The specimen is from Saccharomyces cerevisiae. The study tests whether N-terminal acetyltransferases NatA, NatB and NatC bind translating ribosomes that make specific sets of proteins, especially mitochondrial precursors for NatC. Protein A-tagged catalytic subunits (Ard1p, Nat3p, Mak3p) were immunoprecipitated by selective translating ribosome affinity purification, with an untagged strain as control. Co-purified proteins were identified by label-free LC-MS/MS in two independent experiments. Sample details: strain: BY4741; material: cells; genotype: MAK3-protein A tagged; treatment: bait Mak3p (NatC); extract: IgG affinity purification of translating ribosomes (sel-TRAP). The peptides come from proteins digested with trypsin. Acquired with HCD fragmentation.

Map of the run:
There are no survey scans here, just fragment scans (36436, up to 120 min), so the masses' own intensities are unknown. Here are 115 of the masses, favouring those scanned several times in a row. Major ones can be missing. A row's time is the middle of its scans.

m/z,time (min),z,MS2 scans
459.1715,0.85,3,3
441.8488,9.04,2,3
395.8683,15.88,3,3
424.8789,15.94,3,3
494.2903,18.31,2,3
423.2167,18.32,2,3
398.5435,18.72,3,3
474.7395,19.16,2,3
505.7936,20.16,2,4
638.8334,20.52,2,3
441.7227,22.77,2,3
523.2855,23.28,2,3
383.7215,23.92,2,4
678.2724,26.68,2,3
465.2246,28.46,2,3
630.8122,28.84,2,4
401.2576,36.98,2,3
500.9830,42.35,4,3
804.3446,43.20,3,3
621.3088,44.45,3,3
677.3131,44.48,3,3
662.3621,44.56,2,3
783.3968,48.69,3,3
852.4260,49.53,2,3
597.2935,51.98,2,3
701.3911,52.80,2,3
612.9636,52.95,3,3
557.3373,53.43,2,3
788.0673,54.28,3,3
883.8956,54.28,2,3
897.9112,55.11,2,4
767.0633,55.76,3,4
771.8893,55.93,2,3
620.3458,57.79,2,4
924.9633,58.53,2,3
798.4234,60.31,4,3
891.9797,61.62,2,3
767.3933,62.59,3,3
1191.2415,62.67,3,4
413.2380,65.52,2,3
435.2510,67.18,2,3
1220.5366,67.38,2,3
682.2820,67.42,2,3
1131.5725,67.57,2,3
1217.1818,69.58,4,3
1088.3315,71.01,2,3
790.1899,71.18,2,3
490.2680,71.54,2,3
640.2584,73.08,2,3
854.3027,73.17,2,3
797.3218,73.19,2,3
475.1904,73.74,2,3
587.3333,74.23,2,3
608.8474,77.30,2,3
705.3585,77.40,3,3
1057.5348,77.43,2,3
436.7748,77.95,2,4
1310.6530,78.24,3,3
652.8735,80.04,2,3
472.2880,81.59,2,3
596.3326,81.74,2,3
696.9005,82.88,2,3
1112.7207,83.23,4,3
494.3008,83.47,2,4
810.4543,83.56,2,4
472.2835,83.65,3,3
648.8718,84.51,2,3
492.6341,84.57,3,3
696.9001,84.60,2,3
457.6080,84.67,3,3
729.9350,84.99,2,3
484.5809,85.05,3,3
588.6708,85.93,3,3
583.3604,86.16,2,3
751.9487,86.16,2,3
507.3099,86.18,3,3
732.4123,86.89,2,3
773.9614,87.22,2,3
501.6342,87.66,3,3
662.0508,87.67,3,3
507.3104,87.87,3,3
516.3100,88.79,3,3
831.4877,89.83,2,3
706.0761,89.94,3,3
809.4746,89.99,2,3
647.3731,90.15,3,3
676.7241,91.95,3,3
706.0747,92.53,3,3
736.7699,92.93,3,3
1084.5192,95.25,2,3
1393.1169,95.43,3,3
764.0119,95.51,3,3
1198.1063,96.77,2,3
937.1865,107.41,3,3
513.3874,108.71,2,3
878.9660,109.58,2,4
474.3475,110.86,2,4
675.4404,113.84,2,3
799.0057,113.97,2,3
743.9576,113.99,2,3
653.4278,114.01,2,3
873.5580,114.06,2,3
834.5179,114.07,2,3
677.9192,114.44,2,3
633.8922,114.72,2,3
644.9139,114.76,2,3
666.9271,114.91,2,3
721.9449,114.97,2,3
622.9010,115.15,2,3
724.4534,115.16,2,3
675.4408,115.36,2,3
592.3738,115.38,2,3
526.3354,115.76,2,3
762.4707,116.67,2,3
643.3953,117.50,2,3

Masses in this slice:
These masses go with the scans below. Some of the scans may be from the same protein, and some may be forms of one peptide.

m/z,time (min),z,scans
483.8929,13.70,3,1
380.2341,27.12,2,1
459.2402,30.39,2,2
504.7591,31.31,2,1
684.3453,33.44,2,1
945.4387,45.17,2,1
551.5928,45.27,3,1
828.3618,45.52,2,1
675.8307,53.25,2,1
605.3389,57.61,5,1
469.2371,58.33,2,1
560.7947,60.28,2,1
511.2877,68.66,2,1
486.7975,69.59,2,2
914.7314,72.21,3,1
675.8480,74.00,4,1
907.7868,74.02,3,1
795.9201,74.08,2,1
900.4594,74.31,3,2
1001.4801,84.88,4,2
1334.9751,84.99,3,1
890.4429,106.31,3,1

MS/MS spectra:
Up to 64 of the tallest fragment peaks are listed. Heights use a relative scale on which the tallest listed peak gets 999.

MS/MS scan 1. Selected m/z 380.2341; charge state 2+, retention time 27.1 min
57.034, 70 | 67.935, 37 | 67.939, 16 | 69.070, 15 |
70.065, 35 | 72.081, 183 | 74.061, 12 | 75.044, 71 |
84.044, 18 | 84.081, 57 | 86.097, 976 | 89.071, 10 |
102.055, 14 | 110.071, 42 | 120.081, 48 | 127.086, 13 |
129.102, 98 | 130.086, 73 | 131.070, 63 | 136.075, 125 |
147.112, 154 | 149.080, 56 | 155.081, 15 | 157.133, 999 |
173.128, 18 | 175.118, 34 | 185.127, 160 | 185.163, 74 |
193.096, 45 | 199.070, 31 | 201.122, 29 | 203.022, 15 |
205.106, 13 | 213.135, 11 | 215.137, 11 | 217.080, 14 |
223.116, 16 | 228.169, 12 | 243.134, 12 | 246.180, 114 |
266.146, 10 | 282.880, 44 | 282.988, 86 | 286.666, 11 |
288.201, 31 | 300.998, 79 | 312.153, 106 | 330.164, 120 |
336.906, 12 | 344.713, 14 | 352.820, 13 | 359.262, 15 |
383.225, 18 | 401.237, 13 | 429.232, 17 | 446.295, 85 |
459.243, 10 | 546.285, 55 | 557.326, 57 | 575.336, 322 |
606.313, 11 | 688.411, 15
Proposed peptides:
1. AIESLVK (0.99)
Fragment ions: 72.08 -> imm. V | 84.04 -> imm. E-H2O | 84.08 -> imm. K-NH3 | 86.10 -> imm. L/I | 102.06 -> imm. E | 129.10 -> y1-H2O | 130.09 -> y1-NH3 | 147.11 -> y1 | 157.13 -> a2 | 173.13 -> internal SL-CO | 185.13 -> b2 | 199.07 -> internal ES-H2O | 201.12 -> internal SL | 215.14 -> y4-NH3^2 | 217.08 -> internal ES | 228.17 -> y2-H2O | 243.13 -> internal IE | 246.18 -> y2 | 312.15 -> internal IES-H2O | 330.16 -> internal IES | 344.71 -> y6^2 | 359.26 -> y3 | 429.23 -> internal ESLV | 446.30 -> y4 | 557.33 -> y5-H2O | 575.34 -> y5

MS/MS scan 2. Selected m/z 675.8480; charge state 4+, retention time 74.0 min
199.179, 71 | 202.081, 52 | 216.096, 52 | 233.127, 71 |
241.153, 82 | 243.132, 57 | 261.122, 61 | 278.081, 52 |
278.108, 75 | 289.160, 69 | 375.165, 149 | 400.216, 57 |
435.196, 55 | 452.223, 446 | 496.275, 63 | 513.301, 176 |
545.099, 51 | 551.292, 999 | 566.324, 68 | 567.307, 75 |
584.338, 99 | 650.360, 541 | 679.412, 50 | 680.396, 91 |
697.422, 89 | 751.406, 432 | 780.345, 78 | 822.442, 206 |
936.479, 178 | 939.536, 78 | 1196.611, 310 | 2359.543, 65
Proposed peptides:
1. ALTNLAILEFSNESPYNATVVYNR selected as M+1 (0.98)
Fragment ions: 202.08 -> internal SN | 216.10 -> internal TN | 233.13 -> internal PY-CO | 243.13 -> internal LE | 261.12 -> internal PY | 289.16 -> y2 | 375.17 -> internal PYN | 400.22 -> b4 | 435.20 -> y3-NH3 | 452.22 -> y3 | 496.28 -> b5-NH3 | 513.30 -> b5 | 551.29 -> y4 | 566.32 -> b6-H2O | 567.31 -> b6-NH3 | 584.34 -> b6 | 650.36 -> y5 | 679.41 -> b7-H2O | 680.40 -> b7-NH3 | 697.42 -> b7 | 751.41 -> y6 | 822.44 -> y7 | 936.48 -> y8

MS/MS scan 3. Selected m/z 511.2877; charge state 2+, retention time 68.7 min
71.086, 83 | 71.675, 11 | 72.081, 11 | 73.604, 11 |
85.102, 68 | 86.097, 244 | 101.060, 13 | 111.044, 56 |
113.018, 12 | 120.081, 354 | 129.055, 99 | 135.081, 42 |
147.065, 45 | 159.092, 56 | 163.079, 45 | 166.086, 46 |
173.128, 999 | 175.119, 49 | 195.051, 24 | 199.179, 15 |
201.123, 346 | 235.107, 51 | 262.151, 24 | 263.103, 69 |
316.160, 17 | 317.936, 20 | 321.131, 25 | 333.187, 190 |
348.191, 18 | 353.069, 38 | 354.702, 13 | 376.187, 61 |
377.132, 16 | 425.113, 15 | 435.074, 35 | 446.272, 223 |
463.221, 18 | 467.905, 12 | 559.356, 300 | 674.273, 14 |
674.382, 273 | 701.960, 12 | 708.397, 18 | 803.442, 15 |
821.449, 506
Proposed peptides:
1. SLFDLIASR (0.99)
Fragment ions: 86.10 -> imm. L/I | 120.08 -> imm. F | 173.13 -> a2 | 175.12 -> y1 | 201.12 -> b2 | 235.11 -> internal FD-CO | 262.15 -> y2 | 263.10 -> internal FD | 316.16 -> y3-NH3 | 333.19 -> y3 | 348.19 -> b3 | 376.19 -> internal LFD | 446.27 -> y4 | 463.22 -> b4 | 559.36 -> y5 | 674.38 -> y6 | 803.44 -> y7-H2O | 821.45 -> y7

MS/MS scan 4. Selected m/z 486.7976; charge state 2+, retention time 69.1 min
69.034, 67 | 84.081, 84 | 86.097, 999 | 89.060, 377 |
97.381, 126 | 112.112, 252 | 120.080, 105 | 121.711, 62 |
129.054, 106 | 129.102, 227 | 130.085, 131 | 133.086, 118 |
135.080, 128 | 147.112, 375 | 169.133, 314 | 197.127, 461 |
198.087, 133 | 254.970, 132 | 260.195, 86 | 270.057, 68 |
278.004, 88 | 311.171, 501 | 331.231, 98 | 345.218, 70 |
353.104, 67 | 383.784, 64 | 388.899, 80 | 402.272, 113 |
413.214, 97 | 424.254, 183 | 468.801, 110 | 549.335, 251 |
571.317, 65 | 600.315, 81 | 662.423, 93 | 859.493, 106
Proposed peptides:
1. (+26)-LGNLFAALK (0.90)
Fragment ions: 84.08 -> imm. K-NH3 | 86.10 -> imm. L/I | 112.11 -> a1 | 120.08 -> imm. F | 129.10 -> y1-H2O | 130.09 -> y1-NH3 | 147.11 -> y1 | 169.13 -> a2 | 197.13 -> b2 | 260.20 -> y2 | 311.17 -> b3 | 331.23 -> y3 | 402.27 -> y4 | 424.25 -> b4 | 549.34 -> y5 | 571.32 -> b5 | 662.42 -> y6

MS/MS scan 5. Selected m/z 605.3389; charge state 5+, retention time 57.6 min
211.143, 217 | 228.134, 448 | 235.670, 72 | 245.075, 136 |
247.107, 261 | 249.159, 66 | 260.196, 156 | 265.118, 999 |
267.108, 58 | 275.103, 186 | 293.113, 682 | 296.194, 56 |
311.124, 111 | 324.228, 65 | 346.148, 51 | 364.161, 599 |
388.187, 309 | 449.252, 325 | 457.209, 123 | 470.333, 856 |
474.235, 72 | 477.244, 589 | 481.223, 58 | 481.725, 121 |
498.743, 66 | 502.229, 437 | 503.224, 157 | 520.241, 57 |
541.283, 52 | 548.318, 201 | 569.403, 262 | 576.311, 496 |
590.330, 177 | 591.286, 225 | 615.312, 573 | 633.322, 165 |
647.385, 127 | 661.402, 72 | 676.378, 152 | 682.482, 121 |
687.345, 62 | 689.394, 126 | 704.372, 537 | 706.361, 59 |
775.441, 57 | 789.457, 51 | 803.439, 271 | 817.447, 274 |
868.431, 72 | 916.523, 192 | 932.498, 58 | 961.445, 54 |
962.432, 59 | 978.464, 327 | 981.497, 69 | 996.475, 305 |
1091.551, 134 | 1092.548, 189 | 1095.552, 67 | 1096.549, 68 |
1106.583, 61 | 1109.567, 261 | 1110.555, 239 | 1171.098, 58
Proposed peptides:
1. LNDEEIKKPTDGKPVVVAYDELVPLIK (0.60)
Fragment ions: 228.13 -> b2 | 235.67 -> y4^2 | 260.20 -> y2 | 296.19 -> internal PVV | 324.23 -> internal PLI | 470.33 -> y4 | 477.24 -> b8-NH3^2 | 569.40 -> y5 | 633.32 -> b11-H2O^2 | 682.48 -> y6 | 1106.58 -> b20^2 | 1171.10 -> b21^2

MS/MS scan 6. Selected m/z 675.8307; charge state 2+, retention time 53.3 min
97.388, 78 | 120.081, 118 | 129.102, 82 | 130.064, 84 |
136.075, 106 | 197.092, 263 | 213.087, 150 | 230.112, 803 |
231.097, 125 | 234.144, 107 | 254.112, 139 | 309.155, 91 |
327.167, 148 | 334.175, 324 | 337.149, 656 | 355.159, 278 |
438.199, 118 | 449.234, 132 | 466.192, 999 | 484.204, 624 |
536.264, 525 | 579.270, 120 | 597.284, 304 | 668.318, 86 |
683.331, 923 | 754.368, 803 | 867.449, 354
Proposed peptides:
1. VN(-nh3)GTELAFSSQSK (0.75)
Fragment ions: 120.08 -> imm. F | 129.10 -> y1-H2O | 197.09 -> b2 | 213.09 -> internal TE-H2O | 231.10 -> internal TE | 234.14 -> y2 | 254.11 -> b3 | 327.17 -> a4 | 337.15 -> b4-H2O | 355.16 -> b4 | 449.23 -> y4 | 466.19 -> b5-H2O | 484.20 -> b5 | 536.26 -> y5 | 579.27 -> b6-H2O | 597.28 -> b6 | 668.32 -> b7 | 683.33 -> y6 | 754.37 -> y7 | 867.45 -> y8

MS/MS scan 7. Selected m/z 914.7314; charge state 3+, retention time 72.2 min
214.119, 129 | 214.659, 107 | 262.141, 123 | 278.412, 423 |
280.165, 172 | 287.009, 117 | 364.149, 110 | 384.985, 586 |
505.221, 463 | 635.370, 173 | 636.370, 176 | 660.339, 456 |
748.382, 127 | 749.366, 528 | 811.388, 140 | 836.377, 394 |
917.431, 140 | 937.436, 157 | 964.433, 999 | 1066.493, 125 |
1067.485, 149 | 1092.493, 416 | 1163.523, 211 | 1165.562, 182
Proposed peptides:
1. FSEYTSSVSEEFWAQGASMINEDK (0.90)
Fragment ions: 262.14 -> y2 | 364.15 -> b3 | 505.22 -> y4 | 836.38 -> y7 | 964.43 -> y9 | 1092.49 -> y10 | 1163.52 -> y11

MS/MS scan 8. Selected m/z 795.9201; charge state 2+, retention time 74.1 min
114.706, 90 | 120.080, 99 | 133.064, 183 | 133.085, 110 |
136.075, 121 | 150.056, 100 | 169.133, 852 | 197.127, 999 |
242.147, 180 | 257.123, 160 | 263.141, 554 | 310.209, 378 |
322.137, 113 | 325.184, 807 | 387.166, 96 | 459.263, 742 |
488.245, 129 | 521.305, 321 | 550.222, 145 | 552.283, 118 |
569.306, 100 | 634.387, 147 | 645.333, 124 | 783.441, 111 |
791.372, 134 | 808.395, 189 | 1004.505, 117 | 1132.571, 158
Proposed peptides:
1. LQQQFYPVQPVLM (0.99)
Fragment ions: 120.08 -> imm. F | 136.08 -> imm. Y | 150.06 -> y1 | 242.15 -> b2 | 263.14 -> y2 | 310.21 -> internal PVL | 325.18 -> internal PVQ | 459.26 -> y4 | 488.25 -> internal YPVQ | 521.31 -> internal PVQPV | 634.39 -> internal PVQPVL | 645.33 -> b5 | 783.44 -> y7 | 791.37 -> b6-NH3 | 808.40 -> b6 | 1004.51 -> b8 | 1132.57 -> b9

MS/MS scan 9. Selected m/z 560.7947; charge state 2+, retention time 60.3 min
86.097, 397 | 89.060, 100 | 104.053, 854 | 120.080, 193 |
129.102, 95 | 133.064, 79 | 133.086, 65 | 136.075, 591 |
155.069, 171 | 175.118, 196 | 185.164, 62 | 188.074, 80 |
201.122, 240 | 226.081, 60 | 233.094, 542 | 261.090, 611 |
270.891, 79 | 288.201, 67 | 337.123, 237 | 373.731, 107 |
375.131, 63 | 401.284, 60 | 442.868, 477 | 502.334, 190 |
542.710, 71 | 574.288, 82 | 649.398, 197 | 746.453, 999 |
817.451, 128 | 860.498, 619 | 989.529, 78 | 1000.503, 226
Proposed peptides:
1. MENPFTLIR (0.99)
Fragment ions: 86.10 -> imm. L/I | 104.05 -> imm. M | 120.08 -> imm. F | 175.12 -> y1 | 233.09 -> a2 | 261.09 -> b2 | 288.20 -> y2 | 373.73 -> y6^2 | 375.13 -> b3 | 401.28 -> y3 | 502.33 -> y4 | 649.40 -> y5 | 746.45 -> y6 | 860.50 -> y7 | 989.53 -> y8

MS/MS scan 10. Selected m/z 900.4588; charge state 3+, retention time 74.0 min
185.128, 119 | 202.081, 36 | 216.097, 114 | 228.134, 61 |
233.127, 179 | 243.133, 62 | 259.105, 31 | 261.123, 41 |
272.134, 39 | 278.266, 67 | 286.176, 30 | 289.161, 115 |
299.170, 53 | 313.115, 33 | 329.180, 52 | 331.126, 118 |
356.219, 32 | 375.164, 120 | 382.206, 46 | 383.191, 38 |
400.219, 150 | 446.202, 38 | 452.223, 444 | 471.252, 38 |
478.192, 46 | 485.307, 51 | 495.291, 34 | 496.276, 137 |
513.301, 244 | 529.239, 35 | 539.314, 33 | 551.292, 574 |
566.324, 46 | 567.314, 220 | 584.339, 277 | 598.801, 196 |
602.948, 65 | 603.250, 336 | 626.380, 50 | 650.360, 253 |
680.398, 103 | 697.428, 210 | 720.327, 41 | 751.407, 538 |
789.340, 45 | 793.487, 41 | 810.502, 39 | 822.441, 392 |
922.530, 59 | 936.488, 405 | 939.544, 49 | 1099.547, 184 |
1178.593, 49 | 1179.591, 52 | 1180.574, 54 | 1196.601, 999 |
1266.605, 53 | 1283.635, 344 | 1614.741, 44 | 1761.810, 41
Proposed peptides:
1. ALTNLAILEFSNESPYNATVVYNR (0.99)
Fragment ions: 185.13 -> b2 | 202.08 -> internal SN | 216.10 -> internal TN | 228.13 -> internal NL | 233.13 -> internal PY-CO | 243.13 -> internal LE | 261.12 -> internal PY | 272.13 -> y2-NH3 | 286.18 -> b3 | 289.16 -> y2 | 299.17 -> internal NLA | 313.12 -> internal SNE-H2O | 329.18 -> internal LTN | 331.13 -> internal SNE | 356.22 -> internal ILE | 375.16 -> internal PYN | 382.21 -> b4-H2O | 383.19 -> b4-NH3 | 400.22 -> b4 | 446.20 -> internal PYNA | 452.22 -> y3 | 478.19 -> internal EFSN | 485.31 -> a5 | 495.29 -> b5-H2O | 496.28 -> b5-NH3 | 513.30 -> b5 | 551.29 -> y4 | 566.32 -> b6-H2O | 567.31 -> b6-NH3 | 584.34 -> b6 | 598.80 -> y10^2 | 650.36 -> y5 | 680.40 -> b7-NH3 | 697.43 -> b7 | 751.41 -> y6 | 793.49 -> b8-NH3 | 810.50 -> b8 | 822.44 -> y7 | 922.53 -> b9-NH3 | 936.49 -> y8 | 939.54 -> b9 | 1099.55 -> y9 | 1178.59 -> y10-H2O | 1179.59 -> y10-H2O 13C | 1196.60 -> y10 | 1266.61 -> y11-NH3 | 1283.64 -> y11

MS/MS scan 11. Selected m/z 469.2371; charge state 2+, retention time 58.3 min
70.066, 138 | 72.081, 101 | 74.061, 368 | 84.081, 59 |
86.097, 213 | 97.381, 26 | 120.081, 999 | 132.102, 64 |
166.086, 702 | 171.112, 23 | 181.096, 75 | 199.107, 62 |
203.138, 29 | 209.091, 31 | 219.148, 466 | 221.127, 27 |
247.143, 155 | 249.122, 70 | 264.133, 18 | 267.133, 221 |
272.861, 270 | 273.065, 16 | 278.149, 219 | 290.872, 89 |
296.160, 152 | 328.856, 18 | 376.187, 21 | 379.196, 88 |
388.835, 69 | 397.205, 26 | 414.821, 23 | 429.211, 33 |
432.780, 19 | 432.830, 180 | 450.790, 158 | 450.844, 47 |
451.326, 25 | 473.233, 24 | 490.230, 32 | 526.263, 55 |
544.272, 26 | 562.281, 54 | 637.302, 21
Proposed peptides:
1. FVEPPTTF (0.95)
Fragment ions: 70.07 -> imm. P | 72.08 -> imm. V | 74.06 -> imm. T | 120.08 -> imm. F | 166.09 -> y1 | 171.11 -> internal PT-CO | 181.10 -> internal PT-H2O | 199.11 -> internal PT | 219.15 -> a2 | 247.14 -> b2 | 249.12 -> y2-H2O | 267.13 -> y2 | 278.15 -> internal PPT-H2O | 296.16 -> internal PPT | 376.19 -> b3 | 397.21 -> internal PPTT | 473.23 -> b4 | 544.27 -> y5-H2O | 562.28 -> y5

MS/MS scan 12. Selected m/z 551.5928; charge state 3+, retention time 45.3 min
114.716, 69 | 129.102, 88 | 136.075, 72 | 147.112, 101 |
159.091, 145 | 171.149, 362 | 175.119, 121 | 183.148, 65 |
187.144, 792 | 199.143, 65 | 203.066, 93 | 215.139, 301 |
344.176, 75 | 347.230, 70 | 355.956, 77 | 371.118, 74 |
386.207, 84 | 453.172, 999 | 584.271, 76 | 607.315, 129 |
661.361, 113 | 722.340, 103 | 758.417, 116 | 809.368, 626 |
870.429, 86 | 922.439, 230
Proposed peptides:
1. TIEGDSQLSDEMSIK (0.99)
Fragment ions: 129.10 -> y1-H2O | 147.11 -> y1 | 187.14 -> a2 | 203.07 -> internal DS | 215.14 -> b2 | 344.18 -> b3 | 347.23 -> y3 | 607.32 -> y5 | 722.34 -> y6 | 809.37 -> y7 | 922.44 -> y8

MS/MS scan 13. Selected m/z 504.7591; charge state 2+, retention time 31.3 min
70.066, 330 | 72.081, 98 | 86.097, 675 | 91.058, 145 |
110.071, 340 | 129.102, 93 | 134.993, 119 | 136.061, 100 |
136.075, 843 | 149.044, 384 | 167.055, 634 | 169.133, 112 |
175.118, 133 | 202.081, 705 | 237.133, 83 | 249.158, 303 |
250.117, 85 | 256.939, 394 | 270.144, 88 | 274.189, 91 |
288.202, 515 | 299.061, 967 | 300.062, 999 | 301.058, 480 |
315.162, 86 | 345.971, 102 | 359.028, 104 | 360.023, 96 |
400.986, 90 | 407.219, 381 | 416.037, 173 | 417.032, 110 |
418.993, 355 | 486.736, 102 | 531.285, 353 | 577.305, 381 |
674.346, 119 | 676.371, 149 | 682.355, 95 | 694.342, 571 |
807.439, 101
Proposed peptides:
1. SNLYQDIR (0.99)
Fragment ions: 86.10 -> imm. L/I | 136.08 -> imm. Y | 175.12 -> y1 | 202.08 -> b2 | 288.20 -> y2 | 315.16 -> b3 | 531.29 -> y4 | 694.34 -> y5 | 807.44 -> y6

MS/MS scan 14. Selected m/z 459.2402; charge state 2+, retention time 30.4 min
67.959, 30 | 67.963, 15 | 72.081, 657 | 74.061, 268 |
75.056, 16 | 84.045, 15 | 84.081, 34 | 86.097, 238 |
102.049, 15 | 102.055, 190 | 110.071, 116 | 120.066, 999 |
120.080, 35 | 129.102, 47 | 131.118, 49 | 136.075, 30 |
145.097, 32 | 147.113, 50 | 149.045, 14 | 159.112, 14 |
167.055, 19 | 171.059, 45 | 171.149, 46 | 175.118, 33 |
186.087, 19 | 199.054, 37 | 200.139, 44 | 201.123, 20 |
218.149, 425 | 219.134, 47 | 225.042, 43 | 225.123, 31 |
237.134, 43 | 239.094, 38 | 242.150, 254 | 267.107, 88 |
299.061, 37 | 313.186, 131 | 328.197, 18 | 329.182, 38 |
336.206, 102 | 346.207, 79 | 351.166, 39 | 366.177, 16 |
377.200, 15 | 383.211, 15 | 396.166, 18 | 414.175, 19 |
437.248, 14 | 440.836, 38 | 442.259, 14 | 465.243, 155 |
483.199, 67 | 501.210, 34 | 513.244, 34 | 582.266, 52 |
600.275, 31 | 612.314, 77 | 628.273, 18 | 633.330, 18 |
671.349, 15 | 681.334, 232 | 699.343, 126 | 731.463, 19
Proposed peptides:
1. VVHEFSVT (0.95)
Fragment ions: 72.08 -> imm. V | 74.06 -> imm. T | 84.05 -> imm. E-H2O | 102.06 -> y1-H2O | 110.07 -> imm. H | 120.07 -> y1 | 120.08 -> imm. F | 171.15 -> a2 | 201.12 -> y2-H2O | 219.13 -> y2 | 237.13 -> internal VH | 267.11 -> internal HE | 336.21 -> b3 | 351.17 -> y6-H2O^2 | 366.18 -> internal VHE | 396.17 -> internal HEF-H2O | 414.18 -> internal HEF | 437.25 -> a4 | 465.24 -> b4 | 501.21 -> internal HEFS | 513.24 -> internal VHEF | 582.27 -> y5 | 612.31 -> b5 | 671.35 -> a6 | 681.33 -> b6-H2O | 699.34 -> b6

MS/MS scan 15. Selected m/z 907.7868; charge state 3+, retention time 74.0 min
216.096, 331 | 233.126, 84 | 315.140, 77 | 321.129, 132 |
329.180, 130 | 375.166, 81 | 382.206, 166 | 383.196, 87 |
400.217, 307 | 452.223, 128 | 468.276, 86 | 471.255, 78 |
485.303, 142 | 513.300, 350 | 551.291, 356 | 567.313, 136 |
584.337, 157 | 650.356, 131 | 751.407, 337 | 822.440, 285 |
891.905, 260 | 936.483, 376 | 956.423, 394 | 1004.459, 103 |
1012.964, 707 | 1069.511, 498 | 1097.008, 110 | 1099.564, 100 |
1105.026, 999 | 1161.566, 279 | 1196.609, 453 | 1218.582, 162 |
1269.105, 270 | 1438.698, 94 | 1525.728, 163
Compared with scan 10, this peptide measures about 21.98 Da heavier. Recurring here: scan 10's b6, y3, y4, y5, y6, y7, y8 and y10.
Proposed peptides:
1. ALTNLAILEFSNESPYNATVVYNR plus a sodium ion in place of a proton (+21.982 Da), site not determined (0.90)
Fragment ions: 216.10 -> internal TN | 329.18 -> internal LTN | 375.17 -> internal PYN | 382.21 -> b4-H2O | 400.22 -> b4 | 452.22 -> y3 | 485.30 -> a5 | 513.30 -> b5 | 551.29 -> y4 | 567.31 -> b6-NH3 | 584.34 -> b6 | 650.36 -> y5 | 751.41 -> y6 | 822.44 -> y7 | 891.91 -> y15^2 | 936.48 -> y8 | 956.42 -> y16^2 | 1004.46 -> y17-NH3^2 | 1012.96 -> y17^2 | 1069.51 -> y18^2 | 1105.03 -> y19^2 | 1161.57 -> y20^2 | 1196.61 -> y10 | 1218.58 -> y21^2 | 1269.11 -> y22^2 | 1438.70 -> b13 | 1525.73 -> b14

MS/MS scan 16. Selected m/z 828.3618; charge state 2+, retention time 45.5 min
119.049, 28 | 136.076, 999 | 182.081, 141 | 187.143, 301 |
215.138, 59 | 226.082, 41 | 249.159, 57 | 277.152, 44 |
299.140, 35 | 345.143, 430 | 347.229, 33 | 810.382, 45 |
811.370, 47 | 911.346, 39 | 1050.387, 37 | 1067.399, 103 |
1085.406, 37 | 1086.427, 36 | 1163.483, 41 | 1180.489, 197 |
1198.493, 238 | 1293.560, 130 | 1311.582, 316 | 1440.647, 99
Proposed peptides:
1. ENTDENAHSSLIYY (0.90)
Fragment ions: 136.08 -> imm. Y | 182.08 -> y1 | 226.08 -> b2-H2O | 249.16 -> internal IY-CO | 277.15 -> internal IY | 345.14 -> b3 | 911.35 -> b8 | 1067.40 -> b10-H2O | 1085.41 -> b10 | 1180.49 -> b11-H2O | 1198.49 -> b11 | 1293.56 -> b12-H2O | 1311.58 -> b12

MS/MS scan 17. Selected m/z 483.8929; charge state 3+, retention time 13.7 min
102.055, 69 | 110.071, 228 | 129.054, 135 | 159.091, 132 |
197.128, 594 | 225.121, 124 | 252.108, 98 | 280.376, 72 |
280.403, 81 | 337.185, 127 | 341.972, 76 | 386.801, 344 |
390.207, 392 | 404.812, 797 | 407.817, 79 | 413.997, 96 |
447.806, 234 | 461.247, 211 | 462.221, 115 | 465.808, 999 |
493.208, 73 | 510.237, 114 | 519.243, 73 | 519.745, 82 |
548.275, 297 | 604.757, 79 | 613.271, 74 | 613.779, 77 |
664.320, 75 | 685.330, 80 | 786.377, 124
Proposed peptides:
1. (pyro)-QLGMNHTHSAQSR (0.99)
Fragment ions: 110.07 -> imm. H | 197.13 -> a2 | 225.12 -> b2 | 252.11 -> internal NH | 390.21 -> y3 | 461.25 -> y4 | 462.22 -> y8^2 | 510.24 -> y9-H2O^2 | 519.24 -> y9^2 | 519.75 -> y9^2 13C | 548.28 -> y5 | 604.76 -> y11-NH3^2 | 613.27 -> y11^2 | 685.33 -> y6 | 786.38 -> y7

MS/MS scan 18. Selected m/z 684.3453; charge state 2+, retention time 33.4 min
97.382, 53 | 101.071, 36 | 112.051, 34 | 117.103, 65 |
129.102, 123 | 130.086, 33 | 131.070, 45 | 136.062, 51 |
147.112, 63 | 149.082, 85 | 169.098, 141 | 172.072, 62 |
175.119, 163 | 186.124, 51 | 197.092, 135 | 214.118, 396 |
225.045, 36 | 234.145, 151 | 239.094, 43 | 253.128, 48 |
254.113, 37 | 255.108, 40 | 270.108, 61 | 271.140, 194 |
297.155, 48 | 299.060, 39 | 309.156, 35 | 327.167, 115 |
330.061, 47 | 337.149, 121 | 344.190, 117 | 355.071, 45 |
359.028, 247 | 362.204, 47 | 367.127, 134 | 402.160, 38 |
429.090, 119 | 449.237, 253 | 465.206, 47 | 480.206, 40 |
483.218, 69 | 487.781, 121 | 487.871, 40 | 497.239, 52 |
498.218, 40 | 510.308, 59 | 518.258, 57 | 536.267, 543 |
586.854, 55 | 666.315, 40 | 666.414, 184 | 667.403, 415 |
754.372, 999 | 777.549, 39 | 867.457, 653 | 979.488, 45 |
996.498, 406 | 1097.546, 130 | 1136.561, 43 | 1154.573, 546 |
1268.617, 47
Proposed peptides:
1. VNGTELAFSSQSK (0.99)
Fragment ions: 101.07 -> imm. Q | 129.10 -> y1-H2O | 130.09 -> y1-NH3 | 147.11 -> y1 | 172.07 -> internal NG | 186.12 -> a2 | 197.09 -> b2-NH3 | 214.12 -> b2 | 234.15 -> y2 | 253.13 -> b3-H2O | 254.11 -> b3-NH3 | 271.14 -> b3 | 344.19 -> y3-H2O | 362.20 -> y3 | 402.16 -> internal NGTE | 449.24 -> y4 | 483.22 -> b5-H2O | 518.26 -> y5-H2O | 536.27 -> y5 | 666.32 -> y6-NH3 | 754.37 -> y7 | 867.46 -> y8 | 996.50 -> y9 | 1097.55 -> y10 | 1136.56 -> y11-H2O | 1154.57 -> y11 | 1268.62 -> y12

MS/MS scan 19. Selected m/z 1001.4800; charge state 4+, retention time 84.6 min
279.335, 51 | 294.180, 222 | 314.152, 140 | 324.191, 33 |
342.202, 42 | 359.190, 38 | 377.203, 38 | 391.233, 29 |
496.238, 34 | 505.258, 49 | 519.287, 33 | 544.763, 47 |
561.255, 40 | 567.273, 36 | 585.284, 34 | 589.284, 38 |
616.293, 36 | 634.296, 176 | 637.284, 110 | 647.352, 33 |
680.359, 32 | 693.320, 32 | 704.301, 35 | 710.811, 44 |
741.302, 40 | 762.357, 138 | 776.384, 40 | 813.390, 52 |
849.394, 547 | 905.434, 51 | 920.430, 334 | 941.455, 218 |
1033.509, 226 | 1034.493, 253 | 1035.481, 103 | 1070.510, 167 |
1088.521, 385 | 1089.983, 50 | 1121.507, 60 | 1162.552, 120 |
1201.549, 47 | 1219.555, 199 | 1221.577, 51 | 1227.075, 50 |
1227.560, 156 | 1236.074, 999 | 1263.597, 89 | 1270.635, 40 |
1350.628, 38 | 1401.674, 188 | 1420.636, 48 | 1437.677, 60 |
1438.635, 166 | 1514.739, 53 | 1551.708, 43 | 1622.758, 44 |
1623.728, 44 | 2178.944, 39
Proposed peptides:
1. ELVGDALDQFMISLPPVPQQEEESSTELASQEQETK (0.99)
Fragment ions: 294.18 -> internal PPV | 324.19 -> b3-H2O | 342.20 -> b3 | 359.19 -> y3-H2O | 377.20 -> y3 | 391.23 -> internal PPVP | 496.24 -> b5-H2O | 505.26 -> y4 | 519.29 -> internal PPVPQ | 567.27 -> b6-H2O | 585.28 -> b6 | 616.29 -> y5-H2O | 634.30 -> y5 | 647.35 -> internal PPVPQQ | 680.36 -> b7-H2O | 710.81 -> y13-NH3^2 | 741.30 -> internal PQQEEE | 762.36 -> y6 | 813.39 -> b8 | 849.39 -> y7 | 920.43 -> y8 | 941.46 -> b9 | 1033.51 -> y9 | 1070.51 -> b10-H2O | 1088.52 -> b10 | 1162.55 -> y10 | 1201.55 -> b11-H2O | 1219.56 -> b11 | 1227.08 -> y22-H2O^2 | 1227.56 -> y22-NH3^2 | 1236.07 -> y22^2 | 1263.60 -> y11 | 1350.63 -> y12 | 1401.67 -> b13-H2O | 1420.64 -> y13-NH3 | 1437.68 -> y13 | 1514.74 -> b14-H2O

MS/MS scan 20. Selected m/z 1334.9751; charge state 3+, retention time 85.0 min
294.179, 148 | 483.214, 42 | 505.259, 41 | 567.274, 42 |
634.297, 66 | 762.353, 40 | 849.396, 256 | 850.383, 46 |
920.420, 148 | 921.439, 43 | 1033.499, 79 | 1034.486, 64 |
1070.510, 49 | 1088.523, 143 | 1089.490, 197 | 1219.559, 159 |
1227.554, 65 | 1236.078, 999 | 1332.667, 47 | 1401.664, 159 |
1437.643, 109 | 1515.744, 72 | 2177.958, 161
The same neutral mass as scan 19, at another charge and at about the same time. The peaks in common include scan 19's b11, y4, y5, y6, y7, y8, y9 and y22^2.
Proposed peptides:
1. ELVGDALDQFMISLPPVPQQEEESSTELASQEQETK (0.90)
Fragment ions: 294.18 -> internal PPV | 483.21 -> internal PQQE | 505.26 -> y4 | 567.27 -> b6-H2O | 634.30 -> y5 | 762.35 -> y6 | 849.40 -> y7 | 920.42 -> y8 | 1033.50 -> y9 | 1070.51 -> b10-H2O | 1088.52 -> b10 | 1089.49 -> y19^2 | 1219.56 -> b11 | 1227.55 -> y22-NH3^2 | 1236.08 -> y22^2 | 1332.67 -> b12 | 1401.66 -> b13-H2O | 1437.64 -> y13 | 1515.74 -> b14-NH3 | 2177.96 -> y19

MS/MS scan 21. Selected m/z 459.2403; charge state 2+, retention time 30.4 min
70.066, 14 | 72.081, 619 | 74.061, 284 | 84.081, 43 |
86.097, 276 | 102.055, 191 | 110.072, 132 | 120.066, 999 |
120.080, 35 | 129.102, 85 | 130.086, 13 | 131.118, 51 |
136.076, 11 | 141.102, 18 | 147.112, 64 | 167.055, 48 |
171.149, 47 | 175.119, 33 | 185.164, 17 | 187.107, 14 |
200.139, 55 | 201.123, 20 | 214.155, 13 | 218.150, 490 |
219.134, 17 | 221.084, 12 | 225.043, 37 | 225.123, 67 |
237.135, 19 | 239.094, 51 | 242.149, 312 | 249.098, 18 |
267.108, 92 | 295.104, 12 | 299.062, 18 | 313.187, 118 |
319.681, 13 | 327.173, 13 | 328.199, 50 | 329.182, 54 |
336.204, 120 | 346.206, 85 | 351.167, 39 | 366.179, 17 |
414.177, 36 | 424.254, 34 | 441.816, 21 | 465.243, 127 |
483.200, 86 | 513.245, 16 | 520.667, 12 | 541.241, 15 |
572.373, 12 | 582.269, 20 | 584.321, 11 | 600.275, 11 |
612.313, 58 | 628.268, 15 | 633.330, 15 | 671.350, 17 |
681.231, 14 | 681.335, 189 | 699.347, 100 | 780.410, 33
The same precursor as scan 14 and at about the same time. Recurring here: scan 14's b3, b4, b5, b6, y1, y2 and y5.
Proposed peptides:
1. VVHEFSVT (0.95)
Fragment ions: 72.08 -> imm. V | 74.06 -> imm. T | 102.06 -> y1-H2O | 110.07 -> imm. H | 120.07 -> y1 | 120.08 -> imm. F | 171.15 -> a2 | 187.11 -> internal SV | 201.12 -> y2-H2O | 219.13 -> y2 | 237.14 -> internal VH | 249.10 -> internal HE-H2O | 267.11 -> internal HE | 336.20 -> b3 | 351.17 -> y6-H2O^2 | 366.18 -> internal VHE | 414.18 -> internal HEF | 465.24 -> b4 | 513.25 -> internal VHEF | 582.27 -> y5 | 584.32 -> a5 | 612.31 -> b5 | 671.35 -> a6 | 681.34 -> b6-H2O | 699.35 -> b6 | 780.41 -> b7-H2O

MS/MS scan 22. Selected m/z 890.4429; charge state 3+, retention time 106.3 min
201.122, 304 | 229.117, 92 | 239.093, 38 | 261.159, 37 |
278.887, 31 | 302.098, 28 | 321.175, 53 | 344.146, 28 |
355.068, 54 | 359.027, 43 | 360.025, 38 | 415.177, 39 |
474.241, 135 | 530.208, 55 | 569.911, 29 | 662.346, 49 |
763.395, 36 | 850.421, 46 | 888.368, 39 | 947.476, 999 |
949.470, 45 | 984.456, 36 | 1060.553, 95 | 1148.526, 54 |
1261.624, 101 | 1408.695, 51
Proposed peptides:
1. DIDDALNMLFLFSNLPSTNQVSSK (0.99)
Fragment ions: 201.12 -> a2 | 229.12 -> b2 | 261.16 -> internal LF | 302.10 -> internal DDA | 321.18 -> y3 | 344.15 -> b3 | 474.24 -> y9^2 | 530.21 -> b5 | 662.35 -> y6 | 763.40 -> y7 | 850.42 -> y8 | 888.37 -> b8 | 947.48 -> y9 | 1060.55 -> y10 | 1148.53 -> b10 | 1261.62 -> b11 | 1408.70 -> b12

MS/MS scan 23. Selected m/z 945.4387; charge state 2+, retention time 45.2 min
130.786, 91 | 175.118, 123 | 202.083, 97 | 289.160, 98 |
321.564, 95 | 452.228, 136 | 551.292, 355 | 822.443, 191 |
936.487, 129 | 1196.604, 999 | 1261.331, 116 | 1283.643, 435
Compared with scan 10, the neutral mass is about 809.49 Da lighter. Recurring here: scan 10's y2, y3, y4, y7, y8, y10 and y11.
Proposed peptides:
1. EFSNESPYNATVVYNR (0.99)
Fragment ions: 175.12 -> y1 | 202.08 -> internal SN | 289.16 -> y2 | 452.23 -> y3 | 551.29 -> y4 | 822.44 -> y7 | 936.49 -> y8 | 1196.60 -> y10 | 1283.64 -> y11

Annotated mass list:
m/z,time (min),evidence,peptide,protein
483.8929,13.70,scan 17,(pyro)-QLGMNHTHSAQSR,CLU1
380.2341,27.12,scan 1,AIESLVK,PDI1
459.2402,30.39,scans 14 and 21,VVHEFSVT,CLU1
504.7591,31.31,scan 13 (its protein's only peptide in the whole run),SNLYQDIR,RRP36 (rests on one peptide)
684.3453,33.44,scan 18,VNGTELAFSSQSK,CLU1
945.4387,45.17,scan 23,EFSNESPYNATVVYNR,CLU1
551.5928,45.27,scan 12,TIEGDSQLSDEMSIK,CLU1
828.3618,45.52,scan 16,ENTDENAHSSLIYY,CLU1
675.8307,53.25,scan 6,VN(-nh3)GTELAFSSQSK (uncertain),"CLU1, if the peptide is right"
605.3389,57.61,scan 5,LNDEEIKKPTDGKPVVVAYDELVPLIK (uncertain),"CLU1, if the peptide is right"
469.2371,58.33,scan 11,FVEPPTTF,CLU1
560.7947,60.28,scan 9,MENPFTLIR,CLU1
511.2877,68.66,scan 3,SLFDLIASR,CLU1
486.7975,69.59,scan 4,(+26)-LGNLFAALK,CLU1
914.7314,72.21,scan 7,FSEYTSSVSEEFWAQGASMINEDK,CLU1
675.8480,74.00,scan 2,ALTNLAILEFSNESPYNATVVYNR selected as M+1,CLU1
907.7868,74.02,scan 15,ALTNLAILEFSNESPYNATVVYNR + a sodium ion in place of a proton (+21.982 Da) (site open),CLU1
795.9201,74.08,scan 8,LQQQFYPVQPVLM,SRO9
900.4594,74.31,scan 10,ALTNLAILEFSNESPYNATVVYNR,CLU1
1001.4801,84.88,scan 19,ELVGDALDQFMISLPPVPQQEEESSTELASQEQETK,SRO9
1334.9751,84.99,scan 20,ELVGDALDQFMISLPPVPQQEEESSTELASQEQETK,SRO9
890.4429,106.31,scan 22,DIDDALNMLFLFSNLPSTNQVSSK,NOP7

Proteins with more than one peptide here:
- Scans 2, 3, 4, 7, 9, 10, 11, 12, 14, 15, 16, 17, 18, 21 and 23: 12 peptides of Clustered mitochondria protein 1 (CLU1, Q03690). These scans cover residues 76-90, 276-298, 389-396, 559-571, 906-914, 951-958, 971-994, 1064-1087, 1154-1162 and 1181-1193 of its 1277 residues. Scans 5 and 6 may belong here too.
- Scans 8, 19 and 20: 2 peptides of RNA-binding protein SRO9 (SRO9, P25567). These scans cover residues 248-260 and 384-419 of its 434 residues.